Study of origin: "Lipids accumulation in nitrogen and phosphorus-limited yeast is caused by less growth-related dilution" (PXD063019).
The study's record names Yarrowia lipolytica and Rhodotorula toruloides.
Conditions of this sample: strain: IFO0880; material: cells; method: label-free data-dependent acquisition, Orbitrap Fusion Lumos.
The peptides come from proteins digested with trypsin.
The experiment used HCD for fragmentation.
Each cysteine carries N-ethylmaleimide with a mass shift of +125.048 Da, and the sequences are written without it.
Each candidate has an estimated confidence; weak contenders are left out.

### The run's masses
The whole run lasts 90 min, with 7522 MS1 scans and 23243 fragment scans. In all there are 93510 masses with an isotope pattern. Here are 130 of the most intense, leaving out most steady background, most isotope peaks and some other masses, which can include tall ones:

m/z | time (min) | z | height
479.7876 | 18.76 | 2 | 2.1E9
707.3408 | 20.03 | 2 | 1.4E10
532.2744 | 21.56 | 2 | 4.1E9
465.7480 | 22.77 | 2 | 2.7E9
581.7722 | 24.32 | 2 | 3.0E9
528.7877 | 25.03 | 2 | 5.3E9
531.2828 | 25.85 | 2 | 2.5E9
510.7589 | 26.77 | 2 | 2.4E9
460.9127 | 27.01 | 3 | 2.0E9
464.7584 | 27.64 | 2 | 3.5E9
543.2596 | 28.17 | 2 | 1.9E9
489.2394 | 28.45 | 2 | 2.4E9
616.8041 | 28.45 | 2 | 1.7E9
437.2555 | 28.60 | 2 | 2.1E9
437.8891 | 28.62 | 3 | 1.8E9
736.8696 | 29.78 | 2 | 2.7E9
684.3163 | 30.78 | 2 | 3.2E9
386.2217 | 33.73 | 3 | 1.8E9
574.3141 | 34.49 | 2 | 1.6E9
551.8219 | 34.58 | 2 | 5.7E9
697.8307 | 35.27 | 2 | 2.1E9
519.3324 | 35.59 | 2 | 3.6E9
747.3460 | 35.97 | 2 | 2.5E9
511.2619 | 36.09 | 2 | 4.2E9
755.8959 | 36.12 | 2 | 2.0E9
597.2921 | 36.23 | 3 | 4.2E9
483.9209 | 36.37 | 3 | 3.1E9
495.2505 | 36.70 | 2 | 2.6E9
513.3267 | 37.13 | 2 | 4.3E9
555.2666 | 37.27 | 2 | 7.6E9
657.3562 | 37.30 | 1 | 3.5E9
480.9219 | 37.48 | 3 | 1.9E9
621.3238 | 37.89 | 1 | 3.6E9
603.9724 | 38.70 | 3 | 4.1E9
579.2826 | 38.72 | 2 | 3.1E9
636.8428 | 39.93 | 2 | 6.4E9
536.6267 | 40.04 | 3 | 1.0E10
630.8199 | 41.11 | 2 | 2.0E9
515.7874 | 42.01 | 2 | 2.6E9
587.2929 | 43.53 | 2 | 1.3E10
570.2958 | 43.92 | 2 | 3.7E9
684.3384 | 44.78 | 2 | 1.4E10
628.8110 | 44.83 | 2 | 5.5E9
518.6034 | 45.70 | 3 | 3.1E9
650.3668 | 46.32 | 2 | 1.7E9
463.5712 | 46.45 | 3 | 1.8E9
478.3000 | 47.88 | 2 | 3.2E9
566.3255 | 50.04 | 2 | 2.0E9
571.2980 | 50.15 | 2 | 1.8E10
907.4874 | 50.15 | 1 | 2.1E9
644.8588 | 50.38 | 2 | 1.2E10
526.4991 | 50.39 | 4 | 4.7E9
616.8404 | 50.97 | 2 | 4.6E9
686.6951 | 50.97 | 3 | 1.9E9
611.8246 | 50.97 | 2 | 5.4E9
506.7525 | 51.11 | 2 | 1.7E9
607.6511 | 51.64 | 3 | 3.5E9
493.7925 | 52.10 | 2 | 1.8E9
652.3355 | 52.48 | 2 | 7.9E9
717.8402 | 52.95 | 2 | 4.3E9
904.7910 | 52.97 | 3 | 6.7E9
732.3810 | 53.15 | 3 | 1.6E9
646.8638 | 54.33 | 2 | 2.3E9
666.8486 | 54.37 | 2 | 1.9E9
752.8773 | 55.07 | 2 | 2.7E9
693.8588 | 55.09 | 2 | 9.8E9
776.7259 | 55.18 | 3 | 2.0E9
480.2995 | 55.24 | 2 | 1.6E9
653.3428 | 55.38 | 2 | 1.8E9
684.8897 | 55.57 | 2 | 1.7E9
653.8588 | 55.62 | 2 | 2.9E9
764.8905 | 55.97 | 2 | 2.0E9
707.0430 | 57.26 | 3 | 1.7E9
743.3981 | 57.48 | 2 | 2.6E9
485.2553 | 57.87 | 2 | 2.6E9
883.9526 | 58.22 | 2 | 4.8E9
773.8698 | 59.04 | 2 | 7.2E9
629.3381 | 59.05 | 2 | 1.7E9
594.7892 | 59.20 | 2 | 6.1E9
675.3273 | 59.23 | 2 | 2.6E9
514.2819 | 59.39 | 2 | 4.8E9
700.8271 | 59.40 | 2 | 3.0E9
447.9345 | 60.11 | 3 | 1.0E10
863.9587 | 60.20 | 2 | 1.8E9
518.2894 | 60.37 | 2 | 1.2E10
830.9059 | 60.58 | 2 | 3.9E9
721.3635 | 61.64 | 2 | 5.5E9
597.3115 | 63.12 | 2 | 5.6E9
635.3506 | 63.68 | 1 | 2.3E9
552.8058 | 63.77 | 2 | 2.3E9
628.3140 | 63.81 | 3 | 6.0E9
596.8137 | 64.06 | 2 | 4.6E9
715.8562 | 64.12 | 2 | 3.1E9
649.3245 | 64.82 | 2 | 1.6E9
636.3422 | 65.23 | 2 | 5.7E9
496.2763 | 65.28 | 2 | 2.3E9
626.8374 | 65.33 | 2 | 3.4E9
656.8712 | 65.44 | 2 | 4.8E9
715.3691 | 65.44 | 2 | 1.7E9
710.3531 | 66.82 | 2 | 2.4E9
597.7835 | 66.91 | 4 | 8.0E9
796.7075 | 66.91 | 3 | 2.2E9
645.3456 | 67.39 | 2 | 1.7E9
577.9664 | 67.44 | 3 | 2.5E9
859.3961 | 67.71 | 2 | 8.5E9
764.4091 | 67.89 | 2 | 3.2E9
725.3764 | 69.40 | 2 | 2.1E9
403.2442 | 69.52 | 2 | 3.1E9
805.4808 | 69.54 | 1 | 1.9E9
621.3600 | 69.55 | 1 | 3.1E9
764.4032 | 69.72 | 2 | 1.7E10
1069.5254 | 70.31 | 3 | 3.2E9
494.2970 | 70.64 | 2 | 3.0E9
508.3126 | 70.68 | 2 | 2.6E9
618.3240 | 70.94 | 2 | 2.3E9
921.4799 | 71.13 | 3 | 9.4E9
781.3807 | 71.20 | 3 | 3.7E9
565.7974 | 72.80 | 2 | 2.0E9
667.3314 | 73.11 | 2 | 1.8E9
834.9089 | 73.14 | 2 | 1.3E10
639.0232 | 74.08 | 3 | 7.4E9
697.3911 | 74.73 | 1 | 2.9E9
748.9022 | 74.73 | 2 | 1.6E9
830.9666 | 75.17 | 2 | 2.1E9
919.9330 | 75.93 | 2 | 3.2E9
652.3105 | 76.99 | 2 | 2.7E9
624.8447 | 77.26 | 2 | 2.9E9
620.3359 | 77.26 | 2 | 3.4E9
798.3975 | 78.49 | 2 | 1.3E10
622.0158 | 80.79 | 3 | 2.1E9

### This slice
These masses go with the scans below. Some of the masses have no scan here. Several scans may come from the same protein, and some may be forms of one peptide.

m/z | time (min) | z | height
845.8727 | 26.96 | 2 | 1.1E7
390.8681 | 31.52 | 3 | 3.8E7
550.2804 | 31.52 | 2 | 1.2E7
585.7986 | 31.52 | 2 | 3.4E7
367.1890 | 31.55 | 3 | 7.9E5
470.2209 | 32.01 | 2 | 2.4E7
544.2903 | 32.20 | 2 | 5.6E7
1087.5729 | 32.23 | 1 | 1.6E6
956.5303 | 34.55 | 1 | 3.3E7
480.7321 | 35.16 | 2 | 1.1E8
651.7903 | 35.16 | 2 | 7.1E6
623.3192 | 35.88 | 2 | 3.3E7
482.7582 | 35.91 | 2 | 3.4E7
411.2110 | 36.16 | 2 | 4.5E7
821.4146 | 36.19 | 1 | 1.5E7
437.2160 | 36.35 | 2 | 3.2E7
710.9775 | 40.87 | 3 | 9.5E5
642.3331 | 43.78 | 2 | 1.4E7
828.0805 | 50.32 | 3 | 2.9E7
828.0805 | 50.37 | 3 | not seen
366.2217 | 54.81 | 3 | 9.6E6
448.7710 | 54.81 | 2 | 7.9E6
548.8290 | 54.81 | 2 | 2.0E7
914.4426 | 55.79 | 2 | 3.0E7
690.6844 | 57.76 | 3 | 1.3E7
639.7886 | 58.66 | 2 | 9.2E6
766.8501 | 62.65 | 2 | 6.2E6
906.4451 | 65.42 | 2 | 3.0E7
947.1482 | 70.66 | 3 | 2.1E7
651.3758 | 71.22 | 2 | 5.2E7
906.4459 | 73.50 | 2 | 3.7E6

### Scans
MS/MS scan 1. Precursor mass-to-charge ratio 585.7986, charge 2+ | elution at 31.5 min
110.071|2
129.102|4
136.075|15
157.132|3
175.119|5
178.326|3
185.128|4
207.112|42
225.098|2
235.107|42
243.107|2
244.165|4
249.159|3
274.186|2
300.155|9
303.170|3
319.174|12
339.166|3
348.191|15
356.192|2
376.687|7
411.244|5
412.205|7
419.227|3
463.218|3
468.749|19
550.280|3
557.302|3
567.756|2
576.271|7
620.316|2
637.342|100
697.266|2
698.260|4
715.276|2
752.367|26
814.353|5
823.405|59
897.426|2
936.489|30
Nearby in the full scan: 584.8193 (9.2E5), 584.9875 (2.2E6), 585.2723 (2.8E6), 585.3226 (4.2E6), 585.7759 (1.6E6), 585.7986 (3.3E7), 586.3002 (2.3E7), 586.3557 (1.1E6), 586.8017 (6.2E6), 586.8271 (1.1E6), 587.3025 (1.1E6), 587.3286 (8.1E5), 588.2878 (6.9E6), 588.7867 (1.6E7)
Fragment assignments: y5 at 637.342, y7 at 823.405, a2 at 207.112, b2 at 235.107, y8 at 936.489, y6 at 752.367, y8^2+ at 468.749, b3 at 348.191, imm Y at 136.075, y5^2+ at 319.174, IAD internal at 300.155, y6^2+ at 376.687, y7^2+ at 412.205, y3 at 411.244, y1 at 175.119, IA internal at 185.128, y9^2+ at 550.280, YIAD internal at 463.218, b4 at 419.227, IA-CO internal at 157.132, imm H at 110.071, y2 at 274.186, y5-NH3 at 620.316
Best candidate: AYIADPEHVR (very high)
From: Lincomycin-condensing protein lmbA (FGENESH: predicted gene_12.279, A0A0K3CMQ4)

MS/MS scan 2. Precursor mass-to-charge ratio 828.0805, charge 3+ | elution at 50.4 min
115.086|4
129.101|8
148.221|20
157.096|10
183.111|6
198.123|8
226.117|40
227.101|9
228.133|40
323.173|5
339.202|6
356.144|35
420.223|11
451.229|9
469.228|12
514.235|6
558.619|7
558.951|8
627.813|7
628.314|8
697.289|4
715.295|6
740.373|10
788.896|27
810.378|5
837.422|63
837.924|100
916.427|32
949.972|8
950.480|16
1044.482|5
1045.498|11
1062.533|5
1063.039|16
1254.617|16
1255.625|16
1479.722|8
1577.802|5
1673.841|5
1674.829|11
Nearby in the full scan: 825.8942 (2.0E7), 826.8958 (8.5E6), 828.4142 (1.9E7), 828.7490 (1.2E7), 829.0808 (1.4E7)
Fragment assignments: y14^2+ isotope at 837.924, y14^2+ at 837.422, b3 at 228.133, y7 at 916.427, y13^2+ at 788.896, y10 isotope at 1255.625, y10 at 1254.617, y16^2+ isotope at 950.480, PQPP internal at 420.223, b2 at 157.096, y12^2+ at 740.373, PQPQ internal at 451.229, y16^2+ at 949.972, y12 at 1479.722, a2 at 129.101, y10^2+ isotope at 628.314, y10^2+ at 627.813, QPL internal at 339.202, y8-NH3^2+ at 514.235, y14 at 1673.841, y18^2+ at 1062.533, y8 at 1044.482
Best candidate: GVAMPQPQPPPQPLQPSHEQYR (high)
From: Uncharacterized protein (AAT19DRAFT_9327, A0A2T0A1U9)

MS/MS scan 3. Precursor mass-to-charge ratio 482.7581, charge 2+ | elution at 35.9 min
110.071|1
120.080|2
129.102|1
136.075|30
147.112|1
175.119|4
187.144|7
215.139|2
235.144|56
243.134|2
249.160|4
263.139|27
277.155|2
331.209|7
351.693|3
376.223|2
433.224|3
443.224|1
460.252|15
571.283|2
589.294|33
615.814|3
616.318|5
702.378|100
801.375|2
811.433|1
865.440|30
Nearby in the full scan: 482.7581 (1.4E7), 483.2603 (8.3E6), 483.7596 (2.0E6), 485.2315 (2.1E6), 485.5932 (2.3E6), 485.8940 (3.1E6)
Fragment assignments: y6 at 702.378, a2 at 235.144, y5 at 589.294, y7 at 865.440, imm Y at 136.075, b2 at 263.139, y4 at 460.252, y3 at 331.209, y1 at 175.119, YL-CO internal at 249.160, y6^2+ at 351.693, y7^2+ at 433.224, LE-CO internal at 215.139, b3 at 376.223, YL internal at 277.155, LE internal at 243.134, y5-H2O at 571.283, y4-NH3 at 443.224
Best candidate: VYLEEGVR (very high)
From: Lincomycin-condensing protein lmbA (FGENESH: predicted gene_12.279, A0A0K3CMQ4)

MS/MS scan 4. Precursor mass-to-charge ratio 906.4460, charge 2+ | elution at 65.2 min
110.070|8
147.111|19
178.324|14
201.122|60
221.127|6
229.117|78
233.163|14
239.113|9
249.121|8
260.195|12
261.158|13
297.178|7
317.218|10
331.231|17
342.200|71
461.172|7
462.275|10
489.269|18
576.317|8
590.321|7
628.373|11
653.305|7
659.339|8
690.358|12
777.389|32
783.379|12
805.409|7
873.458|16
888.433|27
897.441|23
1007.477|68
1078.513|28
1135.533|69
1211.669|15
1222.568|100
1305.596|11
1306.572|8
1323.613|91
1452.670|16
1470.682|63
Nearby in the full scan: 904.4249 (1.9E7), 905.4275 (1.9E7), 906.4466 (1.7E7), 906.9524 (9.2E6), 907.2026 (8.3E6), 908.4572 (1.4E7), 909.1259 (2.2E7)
Fragment assignments: y12 at 1222.568, y13 at 1323.613, b2 at 229.117, b3 at 342.200, y11 at 1135.533, y9 at 1007.477, y14 at 1470.682, a2 at 201.122, y7 at 777.389, y10 at 1078.513, b9-H2O at 888.433, precursor-H2O^2+ at 897.441, y1 at 147.111, b4 at 489.269, y3 at 331.231, y14-H2O at 1452.670, IF-CO internal at 233.163, IF internal at 261.158, y15-H2O^2+ at 783.379, y6 at 690.358, y2 at 260.195, y13-H2O at 1305.596, y4 at 462.275, b6-H2O at 659.339, FT internal at 249.121, y5 at 576.317, y13-NH3 at 1306.572, b5 at 590.321, b8 at 805.409, y13-H2O^2+ at 653.305, FT-CO internal at 221.127
Best candidate: DIIFTSGATESNNMAIK (very high)
From: cysteine desulfurase (FGENESH: predicted gene_4.213, A0A0K3CHA4)

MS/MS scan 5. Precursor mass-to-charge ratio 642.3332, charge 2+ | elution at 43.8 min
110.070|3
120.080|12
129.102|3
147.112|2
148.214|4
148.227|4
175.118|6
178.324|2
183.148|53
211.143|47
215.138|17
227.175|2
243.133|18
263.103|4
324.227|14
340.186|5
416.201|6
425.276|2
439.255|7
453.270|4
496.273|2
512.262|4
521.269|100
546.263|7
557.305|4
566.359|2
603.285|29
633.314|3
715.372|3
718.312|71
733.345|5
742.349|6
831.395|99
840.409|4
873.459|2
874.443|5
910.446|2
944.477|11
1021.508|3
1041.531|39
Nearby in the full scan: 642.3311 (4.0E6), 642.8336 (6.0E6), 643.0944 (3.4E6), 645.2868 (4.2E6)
Fragment assignments: y10^2+ at 521.269, y8 at 831.395, y7 at 718.312, PI-CO internal at 183.148, PI internal at 211.143, y10 at 1041.531, y6 at 603.285, b2 at 243.133, a2 at 215.138, PII internal at 324.227, y9 at 944.477, y5 at 546.263, PIIN[Deamidated] internal at 439.255, y8^2+ at 416.201, y1 at 175.118, b3 at 340.186, y10-H2O^2+ at 512.262, b4 at 453.270, a4 at 425.276, PIIN[Deamidated]G internal at 496.273, b5 at 566.359, II internal at 227.175
Best candidate: LEPIIN[Deamidated]GGGQER (very high)
From: cysteine desulfurase (FGENESH: predicted gene_4.213, A0A0K3CHA4)

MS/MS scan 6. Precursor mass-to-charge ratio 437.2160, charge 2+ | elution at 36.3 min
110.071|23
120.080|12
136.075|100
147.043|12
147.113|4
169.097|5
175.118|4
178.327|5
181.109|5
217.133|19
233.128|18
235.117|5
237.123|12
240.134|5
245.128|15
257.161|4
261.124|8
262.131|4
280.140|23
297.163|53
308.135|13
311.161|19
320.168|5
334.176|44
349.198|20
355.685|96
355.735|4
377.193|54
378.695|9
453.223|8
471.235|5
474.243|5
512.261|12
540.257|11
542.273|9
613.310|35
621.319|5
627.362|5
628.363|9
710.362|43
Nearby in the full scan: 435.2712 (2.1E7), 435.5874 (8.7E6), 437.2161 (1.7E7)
Fragment assignments: imm Y at 136.075, y7^2+ at 355.685, PAAH internal at 377.193, y3 at 334.176, y7 at 710.362, y6 at 613.310, AAH internal at 280.140, imm H at 110.071, PF-CO internal at 217.133, a2 at 233.128, PF internal at 245.128, y2 at 237.123, imm F at 120.080, a5 at 512.261, b5 at 540.257, y5 at 542.273, y4-H2O at 453.223, b2 at 261.124, y4 at 471.235, HP internal at 235.117, PAA internal at 240.134, PA internal at 169.097, PAAHPF internal at 621.319, PAAHP internal at 474.243
Best candidate: YPAAHPFA (very high)
From: Homoserine dehydrogenase (FGENESH: predicted gene_2.156, A0A0K3CD65)

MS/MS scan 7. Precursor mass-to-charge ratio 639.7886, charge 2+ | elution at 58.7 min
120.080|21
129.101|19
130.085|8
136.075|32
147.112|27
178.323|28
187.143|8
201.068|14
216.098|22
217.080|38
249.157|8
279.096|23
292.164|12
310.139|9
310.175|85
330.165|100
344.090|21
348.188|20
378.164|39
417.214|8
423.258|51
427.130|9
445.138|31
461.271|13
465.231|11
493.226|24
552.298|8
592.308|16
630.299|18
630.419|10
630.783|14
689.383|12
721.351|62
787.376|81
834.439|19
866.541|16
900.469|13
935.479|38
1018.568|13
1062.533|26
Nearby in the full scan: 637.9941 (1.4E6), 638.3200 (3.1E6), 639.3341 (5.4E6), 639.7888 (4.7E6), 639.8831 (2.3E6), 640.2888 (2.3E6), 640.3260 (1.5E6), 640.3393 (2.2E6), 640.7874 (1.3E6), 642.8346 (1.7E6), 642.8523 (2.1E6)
Fragment assignments: DTI internal at 330.165, y7 at 721.351, y9 at 935.479, b3 at 445.138, y1 at 147.112, b2 at 344.090, y4 at 348.188, y1-H2O at 129.101, y8 at 834.439, y6 at 592.308, precursor-H2O^2+ at 630.783, a1 at 201.068, y5 at 461.271, b3-H2O at 427.130, y1-NH3 at 130.085
Best candidate: CDTIEMLGSGK (very high)
From: Lincomycin-condensing protein lmbA (FGENESH: predicted gene_12.279, A0A0K3CMQ4)

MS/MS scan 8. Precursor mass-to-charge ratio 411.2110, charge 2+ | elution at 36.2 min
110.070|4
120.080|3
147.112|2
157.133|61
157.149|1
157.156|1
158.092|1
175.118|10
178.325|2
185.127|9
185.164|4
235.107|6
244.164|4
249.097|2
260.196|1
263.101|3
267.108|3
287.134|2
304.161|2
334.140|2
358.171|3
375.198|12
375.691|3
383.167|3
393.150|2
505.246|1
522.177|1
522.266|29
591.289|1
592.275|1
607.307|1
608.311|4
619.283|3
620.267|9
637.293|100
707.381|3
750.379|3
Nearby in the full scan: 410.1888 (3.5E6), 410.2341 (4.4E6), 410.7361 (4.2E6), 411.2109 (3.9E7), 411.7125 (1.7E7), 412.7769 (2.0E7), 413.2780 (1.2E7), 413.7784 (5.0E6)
Fragment assignments: y5 at 637.293, a2 at 157.133, y4 at 522.266, y3 at 375.198, y1 at 175.118, b2 at 185.127, y5-NH3 at 620.267, DF-CO internal at 235.107, DF internal at 263.101, y6 at 750.379, imm F at 120.080, y5-H2O at 619.283, y6^2+ at 375.691, y3-NH3 at 358.171, y2-NH3 at 287.134, y2 at 304.161, DFA internal at 334.140, y1-NH3 at 158.092
Best candidate: ALDFAER (high)
From: 60S ribosomal protein L2 (FGENESH: predicted gene_1.22, A0A061BIG9)

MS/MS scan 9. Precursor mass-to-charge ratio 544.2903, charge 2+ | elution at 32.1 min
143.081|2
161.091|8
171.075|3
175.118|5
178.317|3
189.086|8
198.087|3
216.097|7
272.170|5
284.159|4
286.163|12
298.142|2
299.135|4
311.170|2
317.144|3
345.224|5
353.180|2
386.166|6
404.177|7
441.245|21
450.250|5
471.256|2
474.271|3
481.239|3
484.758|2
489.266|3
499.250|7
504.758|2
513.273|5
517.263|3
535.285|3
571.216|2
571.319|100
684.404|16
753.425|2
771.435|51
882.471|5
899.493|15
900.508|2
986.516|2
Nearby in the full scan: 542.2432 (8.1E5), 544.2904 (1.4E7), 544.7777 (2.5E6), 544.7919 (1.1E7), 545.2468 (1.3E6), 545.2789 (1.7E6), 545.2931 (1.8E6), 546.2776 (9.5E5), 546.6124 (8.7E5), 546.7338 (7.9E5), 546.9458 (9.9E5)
Fragment assignments: y5 at 571.319, y7 at 771.435, y8-H2O^2+ at 441.245, y6 at 684.404, y8 at 899.493, y5^2+ at 286.163, b2 at 189.086, a2 at 161.091, SQ internal at 216.097, b5-H2O at 499.250, b4 at 404.177, b4-H2O at 386.166, y8-NH3 at 882.471, y1 at 175.118, y8^2+ at 450.250, y3 at 345.224, b3-H2O at 299.135, b3 at 317.144, precursor-H2O^2+ at 535.285, b5 at 517.263, b2-H2O at 171.075, a5 at 489.266, SQ-H2O internal at 198.087, y4 at 474.271, y9-H2O^2+ at 484.758, y9 at 986.516, PEA internal at 298.142, y7-H2O at 753.425
Best candidate: TSQSLPEAVR (very high)
From: BY PROTMAP: gi|472588188|gb|EMS25660.1| nucleoporin [Rhodosporidium toruloides NP11] gi|647395974|emb|CDR37945.1| RHTO0S03e01200g1_1 [Rhodosporidium toruloides] (FGENESH: predicted gene_8.77, A0A0K3CMG7)

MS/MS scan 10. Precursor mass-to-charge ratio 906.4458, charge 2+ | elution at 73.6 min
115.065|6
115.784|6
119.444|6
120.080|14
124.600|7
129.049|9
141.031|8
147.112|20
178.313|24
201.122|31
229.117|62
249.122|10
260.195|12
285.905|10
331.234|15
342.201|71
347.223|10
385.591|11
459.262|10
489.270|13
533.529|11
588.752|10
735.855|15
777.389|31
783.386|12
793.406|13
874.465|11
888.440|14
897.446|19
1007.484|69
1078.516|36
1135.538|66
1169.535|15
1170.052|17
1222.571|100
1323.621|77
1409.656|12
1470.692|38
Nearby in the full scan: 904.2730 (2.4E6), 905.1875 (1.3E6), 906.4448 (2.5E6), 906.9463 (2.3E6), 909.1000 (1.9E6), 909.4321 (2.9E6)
The same precursor as scan 4, but 8 min later. Shared peaks include that scan's y3, y7, y9, y10, y11, y12, y13 and y14.
Fragment assignments: y12 at 1222.571, y13 at 1323.621, b3 at 342.201, y9 at 1007.484, y11 at 1135.538, b2 at 229.117, y14 at 1470.692, y10 at 1078.516, a2 at 201.122, y7 at 777.389, y1 at 147.112, precursor-H2O^2+ at 897.446, y3 at 331.234, y14^2+ at 735.855, imm F at 120.080, b9-H2O at 888.440, b4 at 489.270, y15-H2O^2+ at 783.386, y2 at 260.195, FT internal at 249.122
Best candidate: DIIFTSGATESNNMAIK (very high)
From: cysteine desulfurase (FGENESH: predicted gene_4.213, A0A0K3CHA4)

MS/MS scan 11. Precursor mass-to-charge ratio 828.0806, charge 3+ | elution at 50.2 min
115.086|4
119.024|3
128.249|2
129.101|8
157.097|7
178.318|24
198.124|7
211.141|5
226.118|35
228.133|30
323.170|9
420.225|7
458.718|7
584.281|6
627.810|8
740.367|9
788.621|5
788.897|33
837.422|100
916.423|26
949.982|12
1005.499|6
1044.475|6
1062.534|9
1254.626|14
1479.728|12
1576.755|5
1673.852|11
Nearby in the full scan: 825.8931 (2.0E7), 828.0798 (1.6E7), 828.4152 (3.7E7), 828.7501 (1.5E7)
The same precursor as scan 2 and at about the same time. Shared peaks include scan 2's y10^2+, y12, y12^2+, y13^2+, y14, y14^2+, y16^2+ and y18^2+.
Fragment assignments: y14^2+ at 837.422, PQ internal at 226.118, y13^2+ at 788.897, b3 at 228.133, y7 at 916.423, y10 at 1254.626, y12 at 1479.728, y16^2+ at 949.982, y14 at 1673.852, y12^2+ at 740.367, PQP internal at 323.170, y18^2+ at 1062.534, y10^2+ at 627.810, a2 at 129.101, PQ-CO internal at 198.124, y7^2+ at 458.718, PQPP internal at 420.225, b2 at 157.097, y17-NH3^2+ at 1005.499, b6 at 584.281, y8 at 1044.475, y13 at 1576.755, PL internal at 211.141
Best candidate: GVAMPQPQPPPQPLQPSHEQYR (high)
From: Uncharacterized protein (AAT19DRAFT_9327, A0A2T0A1U9)

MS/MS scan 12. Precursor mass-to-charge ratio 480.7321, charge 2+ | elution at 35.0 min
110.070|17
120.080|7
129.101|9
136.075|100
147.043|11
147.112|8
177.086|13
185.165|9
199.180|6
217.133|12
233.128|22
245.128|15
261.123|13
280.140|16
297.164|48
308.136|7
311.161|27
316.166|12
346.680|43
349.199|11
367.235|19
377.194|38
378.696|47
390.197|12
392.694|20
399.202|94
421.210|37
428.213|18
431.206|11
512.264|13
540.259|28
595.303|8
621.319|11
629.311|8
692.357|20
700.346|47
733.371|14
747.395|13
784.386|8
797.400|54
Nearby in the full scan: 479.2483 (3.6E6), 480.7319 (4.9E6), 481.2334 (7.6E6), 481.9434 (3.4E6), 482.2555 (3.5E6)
Compared with scan 6, the neutral mass is about 87.03 Da heavier. Recurring here: scan 6's b2 and b5. Moved by the same mass, divided by the ion's charge: that scan's y3 to 421.210 (y4 here), y5 to 629.311 (y6 here), y6 to 700.346 (y7 here), y7 to 797.400 (y8 here), y7^2+ to 399.202 (y8^2+ here).
Fragment assignments: imm Y at 136.075, y8^2+ at 399.202, y8 at 797.400, y7 at 700.346, PAAH internal at 377.194, y4 at 421.210, b5 at 540.259, a2 at 233.128, b7^2+ at 392.694, b8^2+ at 428.213, imm H at 110.070, AAH internal at 280.140, PF internal at 245.128, b2 at 261.123, y2 at 177.086, a5 at 512.264, PFA internal at 316.166, PF-CO internal at 217.133, y8-H2O^2+ at 390.197, PAAHPF internal at 621.319, b7 at 784.386, y6 at 629.311, imm F at 120.080
Best candidate: YPAAHPFAS (very high)
From: Homoserine dehydrogenase (FGENESH: predicted gene_2.156, A0A0K3CD65)

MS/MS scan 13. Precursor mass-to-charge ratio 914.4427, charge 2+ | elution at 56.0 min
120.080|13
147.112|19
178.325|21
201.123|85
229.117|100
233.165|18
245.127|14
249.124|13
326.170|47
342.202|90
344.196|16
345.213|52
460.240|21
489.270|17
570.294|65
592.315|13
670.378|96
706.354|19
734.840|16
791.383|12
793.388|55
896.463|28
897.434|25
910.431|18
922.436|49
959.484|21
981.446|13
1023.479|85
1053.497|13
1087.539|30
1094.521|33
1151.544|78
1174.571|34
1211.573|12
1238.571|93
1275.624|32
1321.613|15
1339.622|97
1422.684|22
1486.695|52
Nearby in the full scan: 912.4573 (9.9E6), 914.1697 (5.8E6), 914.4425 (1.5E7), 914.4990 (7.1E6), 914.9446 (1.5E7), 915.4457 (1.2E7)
Compared with scan 4, this peptide measures about 15.99 Da heavier. Shared peaks include scan 4's b2, b3, b4 and y1. Shifted by that mass: that scan's y5 to 592.315, y6 to 706.354, y7 to 793.388, y9 to 1023.479, y10 to 1094.521.
Fragment assignments: b2 at 229.117, y13 at 1339.622, y12 at 1238.571, b3 at 342.202, a2 at 201.123, y9 at 1023.479, y11 at 1151.544, y7 at 793.388, y14 at 1486.695, y8 at 922.436, y12-CH4SO at 1174.571, y10 at 1094.521, y13-CH4SO at 1275.624, y11-CH4SO at 1087.539, y14-CH4SO at 1422.684, y9-CH4SO at 959.484, y1 at 147.112, y6 at 706.354, b4 at 489.270, y14-H2O^2+ at 734.840, y13-H2O at 1321.613, y5 at 592.315, FT internal at 249.124, imm F at 120.080, y15-H2O^2+ at 791.383
Best candidate: DIIFTSGATESNNM[Oxidation]AIK (very high)
From: cysteine desulfurase (FGENESH: predicted gene_4.213, A0A0K3CHA4)

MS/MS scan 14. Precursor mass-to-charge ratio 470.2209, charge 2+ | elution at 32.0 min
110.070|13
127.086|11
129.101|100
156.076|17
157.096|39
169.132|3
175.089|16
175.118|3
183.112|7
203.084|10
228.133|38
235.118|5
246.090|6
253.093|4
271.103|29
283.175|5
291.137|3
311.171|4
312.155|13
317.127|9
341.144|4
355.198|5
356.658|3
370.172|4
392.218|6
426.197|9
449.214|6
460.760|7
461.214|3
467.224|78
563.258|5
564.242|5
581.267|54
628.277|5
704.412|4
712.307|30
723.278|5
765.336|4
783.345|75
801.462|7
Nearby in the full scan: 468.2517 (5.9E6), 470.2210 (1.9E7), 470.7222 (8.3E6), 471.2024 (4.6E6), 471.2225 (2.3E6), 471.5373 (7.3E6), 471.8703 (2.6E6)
Fragment assignments: a2 at 129.101, y4 at 467.224, y7 at 783.345, y5 at 581.267, b2 at 157.096, b3 at 228.133, y6 at 712.307, y2 at 271.103, y1 at 156.076, AM-CO internal at 175.089, imm H at 110.070, PVD internal at 312.155, AM internal at 203.084, NPVD internal at 426.197, AMN internal at 317.127, MN internal at 246.090, y4-H2O at 449.214, y5-NH3 at 564.242, y5-H2O at 563.258, y7-H2O at 765.336, y3 at 370.172, NPV internal at 311.171, y2-H2O at 253.093, y5^2+ at 291.137, y6^2+ at 356.658, precursor-H2O^2+ at 461.214
Best candidate: GVAMNPVDH (very high)
From: 60S ribosomal protein L2 (FGENESH: predicted gene_1.22, A0A061BIG9)

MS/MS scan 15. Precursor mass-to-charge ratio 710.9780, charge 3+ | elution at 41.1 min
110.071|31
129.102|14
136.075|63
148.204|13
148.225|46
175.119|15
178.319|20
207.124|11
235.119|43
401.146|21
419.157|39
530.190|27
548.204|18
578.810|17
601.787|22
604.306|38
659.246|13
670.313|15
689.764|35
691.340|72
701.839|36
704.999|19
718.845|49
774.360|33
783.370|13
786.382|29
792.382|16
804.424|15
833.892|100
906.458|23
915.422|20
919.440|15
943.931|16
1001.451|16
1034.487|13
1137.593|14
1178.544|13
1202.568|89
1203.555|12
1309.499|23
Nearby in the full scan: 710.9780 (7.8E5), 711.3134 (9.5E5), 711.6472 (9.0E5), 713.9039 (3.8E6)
Fragment assignments: y16^2+ at 833.892, y12 at 1202.568, y7 at 691.340, imm Y at 136.075, y14^2+ at 718.845, PH internal at 235.119, y6 at 604.306, y15-H2O^2+ at 774.360, imm H at 110.071, b12-H2O at 1309.499, y12^2+ at 601.787, y17^2+ at 915.422, b5-H2O at 548.204, y19^2+ at 1001.451, y18^2+ at 943.931, y9 at 919.440, y13^2+ at 670.313, y8 at 804.424, y1 at 175.119, y15^2+ at 783.370, y10 at 1034.487, PH-CO internal at 207.124
Best candidate: EN[Deamidated]GYTEPHPADDLSGSDVAR (high)
From: Homoserine dehydrogenase (FGENESH: predicted gene_2.156, A0A0K3CD65)

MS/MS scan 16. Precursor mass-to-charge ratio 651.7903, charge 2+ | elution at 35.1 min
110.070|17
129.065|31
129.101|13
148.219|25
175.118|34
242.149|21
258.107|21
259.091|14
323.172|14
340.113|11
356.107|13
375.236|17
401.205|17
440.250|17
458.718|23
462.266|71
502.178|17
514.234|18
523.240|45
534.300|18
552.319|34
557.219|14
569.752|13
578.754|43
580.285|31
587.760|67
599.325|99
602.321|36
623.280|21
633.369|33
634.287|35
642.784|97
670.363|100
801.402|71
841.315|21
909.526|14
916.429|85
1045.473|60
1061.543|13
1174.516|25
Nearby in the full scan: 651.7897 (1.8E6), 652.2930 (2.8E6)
Fragment assignments: y6 at 670.363, y5 at 599.325, precursor-H2O^2+ at 642.784, y8 at 916.429, y4 at 462.266, y7 at 801.402, y10^2+ at 587.760, y9 at 1045.473, y9^2+ at 523.240, y10-H2O^2+ at 578.754, y1 at 175.118, b2 at 129.065, y10 at 1174.516, y8^2+ at 458.718, b8 at 841.315, b3 at 258.107, y11^2+ at 623.280, y9-H2O^2+ at 514.234, y3 at 375.236, imm H at 110.070, y7^2+ at 401.205, b5 at 502.178, EE internal at 259.091
Best candidate: GAEEDMAHSSIR (very high)
From: cysteine desulfurase (FGENESH: predicted gene_4.213, A0A0K3CHA4)

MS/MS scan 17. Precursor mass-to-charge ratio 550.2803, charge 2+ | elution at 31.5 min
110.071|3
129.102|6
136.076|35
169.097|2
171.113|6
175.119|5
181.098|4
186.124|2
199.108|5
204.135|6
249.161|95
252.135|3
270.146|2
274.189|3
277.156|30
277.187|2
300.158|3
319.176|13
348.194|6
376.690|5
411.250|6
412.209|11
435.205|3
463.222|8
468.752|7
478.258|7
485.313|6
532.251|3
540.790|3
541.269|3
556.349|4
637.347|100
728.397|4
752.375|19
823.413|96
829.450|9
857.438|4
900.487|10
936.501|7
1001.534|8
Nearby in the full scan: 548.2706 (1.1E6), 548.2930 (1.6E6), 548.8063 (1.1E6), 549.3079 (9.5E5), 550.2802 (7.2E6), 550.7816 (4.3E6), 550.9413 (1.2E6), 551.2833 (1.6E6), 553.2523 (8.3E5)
Against scan 1, the neutral mass is about 71.04 Da lighter. The two peak together, so the shorter may have broken off the longer in the ion source. Recurring here: that scan's y5, y5^2+, y6, y6^2+, y7, y7^2+, y8 and y8^2+. Moved by the same mass: scan 1's b3 to 277.156 (b2 here), b4 to 348.194 (b3 here).
Fragment assignments: y5 at 637.347, y7 at 823.413, a2 at 249.161, imm Y at 136.076, b2 at 277.156, y6 at 752.375, y5^2+ at 319.176, y7^2+ at 412.209, b4 at 463.222, y8^2+ at 468.752, y8 at 936.501, y3 at 411.250, b3 at 348.194, y1 at 175.119, y6^2+ at 376.690, imm H at 110.071, IAD internal at 300.158, y2 at 274.189
Best candidate: YIADPEHVR (very high)
From: Lincomycin-condensing protein lmbA (FGENESH: predicted gene_12.279, A0A0K3CMQ4)

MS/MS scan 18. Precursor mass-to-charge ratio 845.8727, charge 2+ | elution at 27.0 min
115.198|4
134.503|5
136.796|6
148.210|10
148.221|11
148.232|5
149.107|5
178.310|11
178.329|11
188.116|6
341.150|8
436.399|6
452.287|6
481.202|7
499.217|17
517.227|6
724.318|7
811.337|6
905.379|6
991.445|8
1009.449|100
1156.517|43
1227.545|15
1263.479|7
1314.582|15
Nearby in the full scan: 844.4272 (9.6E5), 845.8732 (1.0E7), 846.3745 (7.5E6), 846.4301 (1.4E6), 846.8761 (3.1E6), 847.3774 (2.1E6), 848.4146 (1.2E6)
Fragment assignments: y10 at 1009.449, y11 at 1156.517, y12 at 1227.545, y13 at 1314.582, y10-H2O at 991.445, y7 at 724.318, b6-H2O at 517.227, y8 at 811.337
Best candidate: SSTTSAFPTSSSSNDSK (high)
From: Riboflavin kinase (RHTO0S_35e00122g, A0A061BIG6)

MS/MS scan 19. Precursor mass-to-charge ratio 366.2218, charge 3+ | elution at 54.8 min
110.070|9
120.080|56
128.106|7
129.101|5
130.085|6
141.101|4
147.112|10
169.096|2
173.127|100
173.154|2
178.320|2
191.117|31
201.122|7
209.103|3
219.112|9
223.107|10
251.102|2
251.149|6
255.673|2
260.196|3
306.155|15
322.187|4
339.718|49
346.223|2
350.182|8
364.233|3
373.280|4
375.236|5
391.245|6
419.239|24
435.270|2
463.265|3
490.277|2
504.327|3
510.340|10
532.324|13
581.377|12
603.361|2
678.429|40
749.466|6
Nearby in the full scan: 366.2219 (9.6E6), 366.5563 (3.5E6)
Fragment assignments: a2 at 173.127, imm F at 120.080, y6^2+ at 339.718, y6 at 678.429, FA-CO internal at 191.117, PAHL internal at 419.239, PAH internal at 306.155, PAHLI internal at 532.324, y5 at 581.377, y4 at 510.340, y1 at 147.112, FA internal at 219.112, imm H at 110.070, b2 at 201.122, y1-NH3 at 130.085, HL internal at 251.149, y7 at 749.466, y1-H2O at 129.101, y7^2+ at 375.236, AP-CO internal at 141.101, AHL internal at 322.187, y3 at 373.280, HLI internal at 364.233, y2 at 260.196, AH internal at 209.103, AP internal at 169.096, AHLI internal at 435.270, y4^2+ at 255.673
Best candidate: SIFAPAHLIK (very high)
From: BY PROTMAP: gi|472588188|gb|EMS25660.1| nucleoporin [Rhodosporidium toruloides NP11] gi|647395974|emb|CDR37945.1| RHTO0S03e01200g1_1 [Rhodosporidium toruloides] (FGENESH: predicted gene_8.77, A0A0K3CMG7)

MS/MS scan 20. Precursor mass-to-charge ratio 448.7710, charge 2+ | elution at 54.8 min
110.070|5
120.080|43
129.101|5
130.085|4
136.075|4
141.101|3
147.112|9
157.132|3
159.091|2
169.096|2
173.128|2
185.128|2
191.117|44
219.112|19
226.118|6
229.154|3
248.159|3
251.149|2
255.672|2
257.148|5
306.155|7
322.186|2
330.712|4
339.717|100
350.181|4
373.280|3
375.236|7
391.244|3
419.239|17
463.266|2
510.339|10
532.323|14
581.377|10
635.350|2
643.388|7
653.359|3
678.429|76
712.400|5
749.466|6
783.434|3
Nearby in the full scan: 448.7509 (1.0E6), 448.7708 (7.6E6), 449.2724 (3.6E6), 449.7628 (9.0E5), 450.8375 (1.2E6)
Against scan 19, this peptide measures about 200.12 Da lighter. The two peak together, so the shorter may have broken off the longer in the ion source. Recurring here: that scan's y3, y4, y4^2+, y5, y6, y6^2+, y7 and y7^2+.
Fragment assignments: y6^2+ at 339.717, y6 at 678.429, a2 at 191.117, imm F at 120.080, b2 at 219.112, PAHL internal at 419.239, PAHLI internal at 532.323, y5 at 581.377, y4 at 510.339, y1 at 147.112, y7^2+ at 375.236, PAH internal at 306.155, y7 at 749.466, y1-H2O at 129.101, imm H at 110.070, y1-NH3 at 130.085, AP-CO internal at 141.101, y3 at 373.280, AP internal at 169.096, HL internal at 251.149, AHL internal at 322.186, y4^2+ at 255.672
Best candidate: FAPAHLIK (very high)
From: BY PROTMAP: gi|472588188|gb|EMS25660.1| nucleoporin [Rhodosporidium toruloides NP11] gi|647395974|emb|CDR37945.1| RHTO0S03e01200g1_1 [Rhodosporidium toruloides] (FGENESH: predicted gene_8.77, A0A0K3CMG7)

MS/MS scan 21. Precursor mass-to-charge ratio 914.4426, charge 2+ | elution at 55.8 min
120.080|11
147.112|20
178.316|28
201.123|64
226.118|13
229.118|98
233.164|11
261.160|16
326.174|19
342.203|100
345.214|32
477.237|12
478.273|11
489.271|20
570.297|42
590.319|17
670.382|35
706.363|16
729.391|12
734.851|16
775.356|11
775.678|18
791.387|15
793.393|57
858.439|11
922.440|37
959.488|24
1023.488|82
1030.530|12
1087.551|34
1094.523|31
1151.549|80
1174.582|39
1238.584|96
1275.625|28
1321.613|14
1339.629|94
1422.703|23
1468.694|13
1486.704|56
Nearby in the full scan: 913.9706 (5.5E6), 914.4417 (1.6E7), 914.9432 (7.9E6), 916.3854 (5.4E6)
Same precursor as scan 13 and at about the same time. The peaks in common include scan 13's y7, y8, y9, y10, y11, y12, y13 and y14.
Fragment assignments: b3 at 342.203, b2 at 229.118, y12 at 1238.584, y13 at 1339.629, y9 at 1023.488, y11 at 1151.549, a2 at 201.123, y7 at 793.393, y14 at 1486.704, y12-CH4SO at 1174.582, y8 at 922.440, y11-CH4SO at 1087.551, y10 at 1094.523, y13-CH4SO at 1275.625, y9-CH4SO at 959.488, y14-CH4SO at 1422.703, b4 at 489.271, y1 at 147.112, b5 at 590.319, y14-H2O^2+ at 734.851, y6 at 706.363, IF internal at 261.160, y15-H2O^2+ at 791.387, y13-H2O at 1321.613, y14-H2O at 1468.694, y7-CH4SO at 729.391, y10-CH4SO at 1030.530, y4 at 478.273, y8-CH4SO at 858.439, imm F at 120.080
Best candidate: DIIFTSGATESNNM[Oxidation]AIK (very high)
From: cysteine desulfurase (FGENESH: predicted gene_4.213, A0A0K3CHA4)

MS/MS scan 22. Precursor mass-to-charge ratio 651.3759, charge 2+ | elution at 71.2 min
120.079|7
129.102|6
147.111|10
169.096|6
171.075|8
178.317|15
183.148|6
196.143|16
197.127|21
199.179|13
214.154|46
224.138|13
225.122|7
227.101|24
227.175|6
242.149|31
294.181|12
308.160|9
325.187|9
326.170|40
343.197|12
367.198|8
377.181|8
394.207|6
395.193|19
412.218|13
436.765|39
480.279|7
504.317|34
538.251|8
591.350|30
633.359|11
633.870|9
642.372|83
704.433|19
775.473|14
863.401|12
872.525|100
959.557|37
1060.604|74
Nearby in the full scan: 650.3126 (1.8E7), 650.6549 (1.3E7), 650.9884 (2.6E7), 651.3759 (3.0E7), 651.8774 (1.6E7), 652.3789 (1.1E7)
Fragment assignments: y8 at 872.525, precursor-H2O^2+ at 642.372, y10 at 1060.604, a2 at 214.154, b3-NH3 at 326.170, y8^2+ at 436.765, y9 at 959.557, y4 at 504.317, b2 at 242.149, y5 at 591.350, y6 at 704.433, y7 at 775.473, b2-H2O at 224.138, b4-H2O at 412.218, b3 at 343.197, y2 at 294.181, y1 at 147.111, b3-H2O at 325.187, b2-NH3 at 225.122, y9^2+ at 480.279, imm F at 120.079, y1-H2O at 129.102, PA internal at 169.096
Best candidate: QLTSPALSPLFK (very high)
From: Homoserine dehydrogenase (FGENESH: predicted gene_2.156, A0A0K3CD65)

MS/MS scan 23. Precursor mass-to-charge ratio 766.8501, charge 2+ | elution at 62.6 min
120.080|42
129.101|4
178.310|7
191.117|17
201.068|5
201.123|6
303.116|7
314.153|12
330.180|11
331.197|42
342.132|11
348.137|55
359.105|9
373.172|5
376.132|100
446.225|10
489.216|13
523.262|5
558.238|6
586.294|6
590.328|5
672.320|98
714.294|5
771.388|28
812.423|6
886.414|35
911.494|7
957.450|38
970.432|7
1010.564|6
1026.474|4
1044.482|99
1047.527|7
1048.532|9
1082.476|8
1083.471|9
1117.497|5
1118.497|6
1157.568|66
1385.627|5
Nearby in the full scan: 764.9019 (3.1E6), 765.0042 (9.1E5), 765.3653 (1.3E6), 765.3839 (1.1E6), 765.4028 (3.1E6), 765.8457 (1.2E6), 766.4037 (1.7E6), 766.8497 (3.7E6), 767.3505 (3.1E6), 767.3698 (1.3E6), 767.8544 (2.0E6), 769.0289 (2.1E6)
Fragment assignments: b2 at 376.132, y10 at 1044.482, y6 at 672.320, y11 at 1157.568, a2 at 348.137, imm F at 120.080, y3 at 331.197, y9 at 957.450, y8 at 886.414, y7 at 771.388, b3 at 489.216, y4 at 446.225, IS internal at 201.123, b4-H2O at 558.238, y12 at 1385.627, SADV internal at 373.172, y1-H2O at 129.101, y10-H2O at 1026.474
Best candidate: FCISADVPEDPSK (very high)
From: Lincomycin-condensing protein lmbA (FGENESH: predicted gene_12.279, A0A0K3CMQ4)

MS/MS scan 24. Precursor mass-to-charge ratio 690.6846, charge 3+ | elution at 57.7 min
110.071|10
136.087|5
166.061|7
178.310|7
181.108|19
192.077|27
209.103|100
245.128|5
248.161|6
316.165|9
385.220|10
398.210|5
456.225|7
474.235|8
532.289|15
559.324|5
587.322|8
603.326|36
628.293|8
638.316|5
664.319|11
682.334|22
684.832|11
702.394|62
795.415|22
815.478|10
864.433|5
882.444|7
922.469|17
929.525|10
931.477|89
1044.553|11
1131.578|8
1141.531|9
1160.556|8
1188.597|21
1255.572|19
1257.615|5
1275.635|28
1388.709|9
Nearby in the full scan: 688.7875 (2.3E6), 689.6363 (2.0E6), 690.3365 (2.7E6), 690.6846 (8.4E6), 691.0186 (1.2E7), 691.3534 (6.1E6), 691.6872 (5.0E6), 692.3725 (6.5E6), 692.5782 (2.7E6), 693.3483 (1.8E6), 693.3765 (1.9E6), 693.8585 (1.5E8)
Fragment assignments: b2 at 209.103, y18^2+ at 931.477, y6 at 702.394, y5 at 603.326, y12 at 1275.635, b7 at 682.334, b8 at 795.415, y11 at 1188.597, a2 at 181.108, b13 at 1255.572, y18-H2O^2+ at 922.469, y4 at 532.289, b14^2+ at 684.832, y9 at 1044.553, b7-H2O at 664.319, y7 at 815.478, y3 at 385.220, imm H at 110.071, y8 at 929.525, PFA internal at 316.165, y13 at 1388.709, b12 at 1141.531, y10 at 1131.578, b13^2+ at 628.293, PFASA internal at 474.235, PFASAL internal at 587.322, b9 at 882.444, y2 at 248.161, y12^2+ at 638.316, y12-H2O at 1257.615, PF internal at 245.128, b8^2+ at 398.210, b9-H2O at 864.433
Best candidate: AHPFASALSGSDNIVAFHTK (very high)
From: Homoserine dehydrogenase (FGENESH: predicted gene_2.156, A0A0K3CD65)

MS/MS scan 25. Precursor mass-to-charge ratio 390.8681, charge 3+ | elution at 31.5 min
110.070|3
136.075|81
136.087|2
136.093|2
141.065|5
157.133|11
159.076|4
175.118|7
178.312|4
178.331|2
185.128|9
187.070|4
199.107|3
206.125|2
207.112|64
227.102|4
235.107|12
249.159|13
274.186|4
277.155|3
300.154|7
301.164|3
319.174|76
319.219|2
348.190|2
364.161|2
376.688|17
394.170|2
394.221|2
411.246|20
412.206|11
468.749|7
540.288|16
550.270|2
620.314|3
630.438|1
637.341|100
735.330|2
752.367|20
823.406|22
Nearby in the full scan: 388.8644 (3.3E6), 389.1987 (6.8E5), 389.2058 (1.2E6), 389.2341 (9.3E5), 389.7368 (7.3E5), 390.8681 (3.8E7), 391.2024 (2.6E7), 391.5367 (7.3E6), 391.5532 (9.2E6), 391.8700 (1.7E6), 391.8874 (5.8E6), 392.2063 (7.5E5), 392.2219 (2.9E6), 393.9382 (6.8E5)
Same neutral mass as scan 1, at another charge and at about the same time. Recurring here: scan 1's y3, y5, y5^2+, y6, y6^2+, y7, y7^2+ and y8^2+.
Fragment assignments: y5 at 637.341, imm Y at 136.075, y5^2+ at 319.174, a2 at 207.112, y7 at 823.406, y3 at 411.246, y6 at 752.367, y6^2+ at 376.688, y4 at 540.288, YI-CO internal at 249.159, b2 at 235.107, y7^2+ at 412.206, IA-CO internal at 157.133, IA internal at 185.128, y1 at 175.118, IAD internal at 300.154, y8^2+ at 468.749, AD-CO internal at 159.076, PE internal at 227.102, AD internal at 187.070, y2 at 274.186, y5-NH3 at 620.314, imm H at 110.070, PE-CO internal at 199.107, YI internal at 277.155, PEH internal at 364.161, y3-NH3 at 394.221, y3^2+ at 206.125, b3 at 348.190
Best candidate: AYIADPEHVR (very high)
From: Lincomycin-condensing protein lmbA (FGENESH: predicted gene_12.279, A0A0K3CMQ4)

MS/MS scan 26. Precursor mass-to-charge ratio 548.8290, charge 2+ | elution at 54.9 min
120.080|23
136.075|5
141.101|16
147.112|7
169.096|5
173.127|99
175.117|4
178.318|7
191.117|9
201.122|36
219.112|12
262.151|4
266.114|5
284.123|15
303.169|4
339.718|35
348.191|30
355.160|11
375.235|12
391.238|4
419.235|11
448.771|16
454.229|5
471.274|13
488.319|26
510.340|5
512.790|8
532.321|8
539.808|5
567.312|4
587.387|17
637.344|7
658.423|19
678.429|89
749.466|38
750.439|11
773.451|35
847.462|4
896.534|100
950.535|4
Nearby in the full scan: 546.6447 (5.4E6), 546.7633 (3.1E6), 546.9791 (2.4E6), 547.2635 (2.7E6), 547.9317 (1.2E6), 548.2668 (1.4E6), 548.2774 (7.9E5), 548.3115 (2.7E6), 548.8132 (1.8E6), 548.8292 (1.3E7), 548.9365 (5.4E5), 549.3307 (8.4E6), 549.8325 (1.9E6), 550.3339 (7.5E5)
The same neutral mass as scan 19, at another charge and at about the same time. Recurring here: scan 19's b2, y1, y4, y6, y6^2+, y7 and y7^2+.
Fragment assignments: y8 at 896.534, a2 at 173.127, y6 at 678.429, y7 at 749.466, b2 at 201.122, y6^2+ at 339.718, b3 at 348.191, imm F at 120.080, y8^2+ at 448.771, AP-CO internal at 141.101, y7^2+ at 375.235, FA internal at 219.112, FA-CO internal at 191.117, PAHLI internal at 532.321, y1 at 147.112, AP internal at 169.096, y4 at 510.340, b9 at 950.535
Best candidate: SIFAPAHLIK (very high)
From: BY PROTMAP: gi|472588188|gb|EMS25660.1| nucleoporin [Rhodosporidium toruloides NP11] gi|647395974|emb|CDR37945.1| RHTO0S03e01200g1_1 [Rhodosporidium toruloides] (FGENESH: predicted gene_8.77, A0A0K3CMG7)

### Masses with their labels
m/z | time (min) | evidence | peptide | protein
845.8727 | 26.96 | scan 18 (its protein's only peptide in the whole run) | SSTTSAFPTSSSSNDSK | Riboflavin kinase (A0A061BIG6) (rests on one peptide)
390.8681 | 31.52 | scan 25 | AYIADPEHVR | Lincomycin-condensing protein lmbA (A0A0K3CMQ4)
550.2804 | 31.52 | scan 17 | YIADPEHVR | Lincomycin-condensing protein lmbA (A0A0K3CMQ4)
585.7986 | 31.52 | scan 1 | AYIADPEHVR | Lincomycin-condensing protein lmbA (A0A0K3CMQ4)
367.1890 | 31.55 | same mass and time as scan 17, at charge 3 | YIADPEHVR | Lincomycin-condensing protein lmbA (A0A0K3CMQ4)
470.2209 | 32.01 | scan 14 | GVAMNPVDH | 60S ribosomal protein L2 (A0A061BIG9)
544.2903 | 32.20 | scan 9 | TSQSLPEAVR | BY PROTMAP: gi|472588188|gb|EMS25660.1| nucleoporin [Rhodosporidium toruloides NP11] gi|647395974|emb|CDR37945.1| RHTO0S03e01200g1_1 [Rhodosporidium toruloides] (A0A0K3CMG7)
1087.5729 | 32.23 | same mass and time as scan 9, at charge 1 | TSQSLPEAVR | BY PROTMAP: gi|472588188|gb|EMS25660.1| nucleoporin [Rhodosporidium toruloides NP11] gi|647395974|emb|CDR37945.1| RHTO0S03e01200g1_1 [Rhodosporidium toruloides] (A0A0K3CMG7)
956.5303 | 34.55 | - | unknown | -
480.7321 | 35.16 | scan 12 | YPAAHPFAS | Homoserine dehydrogenase (A0A0K3CD65)
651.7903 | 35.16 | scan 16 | GAEEDMAHSSIR | cysteine desulfurase (A0A0K3CHA4)
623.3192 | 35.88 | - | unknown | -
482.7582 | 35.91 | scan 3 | VYLEEGVR | Lincomycin-condensing protein lmbA (A0A0K3CMQ4)
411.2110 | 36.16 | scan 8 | ALDFAER | 60S ribosomal protein L2 (A0A061BIG9)
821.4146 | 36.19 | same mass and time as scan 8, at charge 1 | ALDFAER | 60S ribosomal protein L2 (A0A061BIG9)
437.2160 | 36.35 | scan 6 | YPAAHPFA | Homoserine dehydrogenase (A0A0K3CD65)
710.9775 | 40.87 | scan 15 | EN[Deamidated]GYTEPHPADDLSGSDVAR | Homoserine dehydrogenase (A0A0K3CD65)
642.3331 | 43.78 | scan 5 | LEPIIN[Deamidated]GGGQER | cysteine desulfurase (A0A0K3CHA4)
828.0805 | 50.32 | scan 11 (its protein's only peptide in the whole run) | GVAMPQPQPPPQPLQPSHEQYR | Uncharacterized protein (A0A2T0A1U9) (rests on one peptide)
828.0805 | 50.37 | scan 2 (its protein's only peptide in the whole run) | GVAMPQPQPPPQPLQPSHEQYR | Uncharacterized protein (A0A2T0A1U9) (rests on one peptide)
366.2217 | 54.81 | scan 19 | SIFAPAHLIK | BY PROTMAP: gi|472588188|gb|EMS25660.1| nucleoporin [Rhodosporidium toruloides NP11] gi|647395974|emb|CDR37945.1| RHTO0S03e01200g1_1 [Rhodosporidium toruloides] (A0A0K3CMG7)
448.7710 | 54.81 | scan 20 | FAPAHLIK | BY PROTMAP: gi|472588188|gb|EMS25660.1| nucleoporin [Rhodosporidium toruloides NP11] gi|647395974|emb|CDR37945.1| RHTO0S03e01200g1_1 [Rhodosporidium toruloides] (A0A0K3CMG7)
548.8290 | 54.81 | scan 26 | SIFAPAHLIK | BY PROTMAP: gi|472588188|gb|EMS25660.1| nucleoporin [Rhodosporidium toruloides NP11] gi|647395974|emb|CDR37945.1| RHTO0S03e01200g1_1 [Rhodosporidium toruloides] (A0A0K3CMG7)
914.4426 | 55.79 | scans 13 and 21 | DIIFTSGATESNNM[Oxidation]AIK | cysteine desulfurase (A0A0K3CHA4)
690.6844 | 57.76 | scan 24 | AHPFASALSGSDNIVAFHTK | Homoserine dehydrogenase (A0A0K3CD65)
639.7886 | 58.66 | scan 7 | CDTIEMLGSGK | Lincomycin-condensing protein lmbA (A0A0K3CMQ4)
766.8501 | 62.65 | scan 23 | FCISADVPEDPSK | Lincomycin-condensing protein lmbA (A0A0K3CMQ4)
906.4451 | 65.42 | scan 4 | DIIFTSGATESNNMAIK | cysteine desulfurase (A0A0K3CHA4)
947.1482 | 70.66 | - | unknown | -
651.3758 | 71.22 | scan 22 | QLTSPALSPLFK | Homoserine dehydrogenase (A0A0K3CD65)
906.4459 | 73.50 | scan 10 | DIIFTSGATESNNMAIK | cysteine desulfurase (A0A0K3CHA4)

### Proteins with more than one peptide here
- Scans 1, 3, 7, 17, 23 and 25: 5 peptides of Lincomycin-condensing protein lmbA (FGENESH: predicted gene_12.279, A0A0K3CMQ4). These scans cover residues 141-151, 340-349, 505-517 and 525-532 of its 587 residues.
- Scans 4, 5, 10, 13, 16 and 21: 3 peptides of cysteine desulfurase (FGENESH: predicted gene_4.213, A0A0K3CHA4). These scans cover residues 187-203, 346-357 and 463-474 of its 524 residues.
- Scans 6, 12, 15, 22 and 24: 5 peptides of Homoserine dehydrogenase (FGENESH: predicted gene_2.156, A0A0K3CD65). These scans cover residues 157-168, 359-378 and 471-493 of its 533 residues.
- Scans 8 and 14: 2 peptides of 60S ribosomal protein L2 (FGENESH: predicted gene_1.22, A0A061BIG9). These scans cover residues 30-36 and 200-208 of its 254 residues.
- Scans 9, 19, 20 and 26: 3 peptides of BY PROTMAP: gi|472588188|gb|EMS25660.1| nucleoporin [Rhodosporidium toruloides NP11] gi|647395974|emb|CDR37945.1| RHTO0S03e01200g1_1 [Rhodosporidium toruloides] (FGENESH: predicted gene_8.77, A0A0K3CMG7). These scans cover residues 172-181 and 289-298 of its 2003 residues.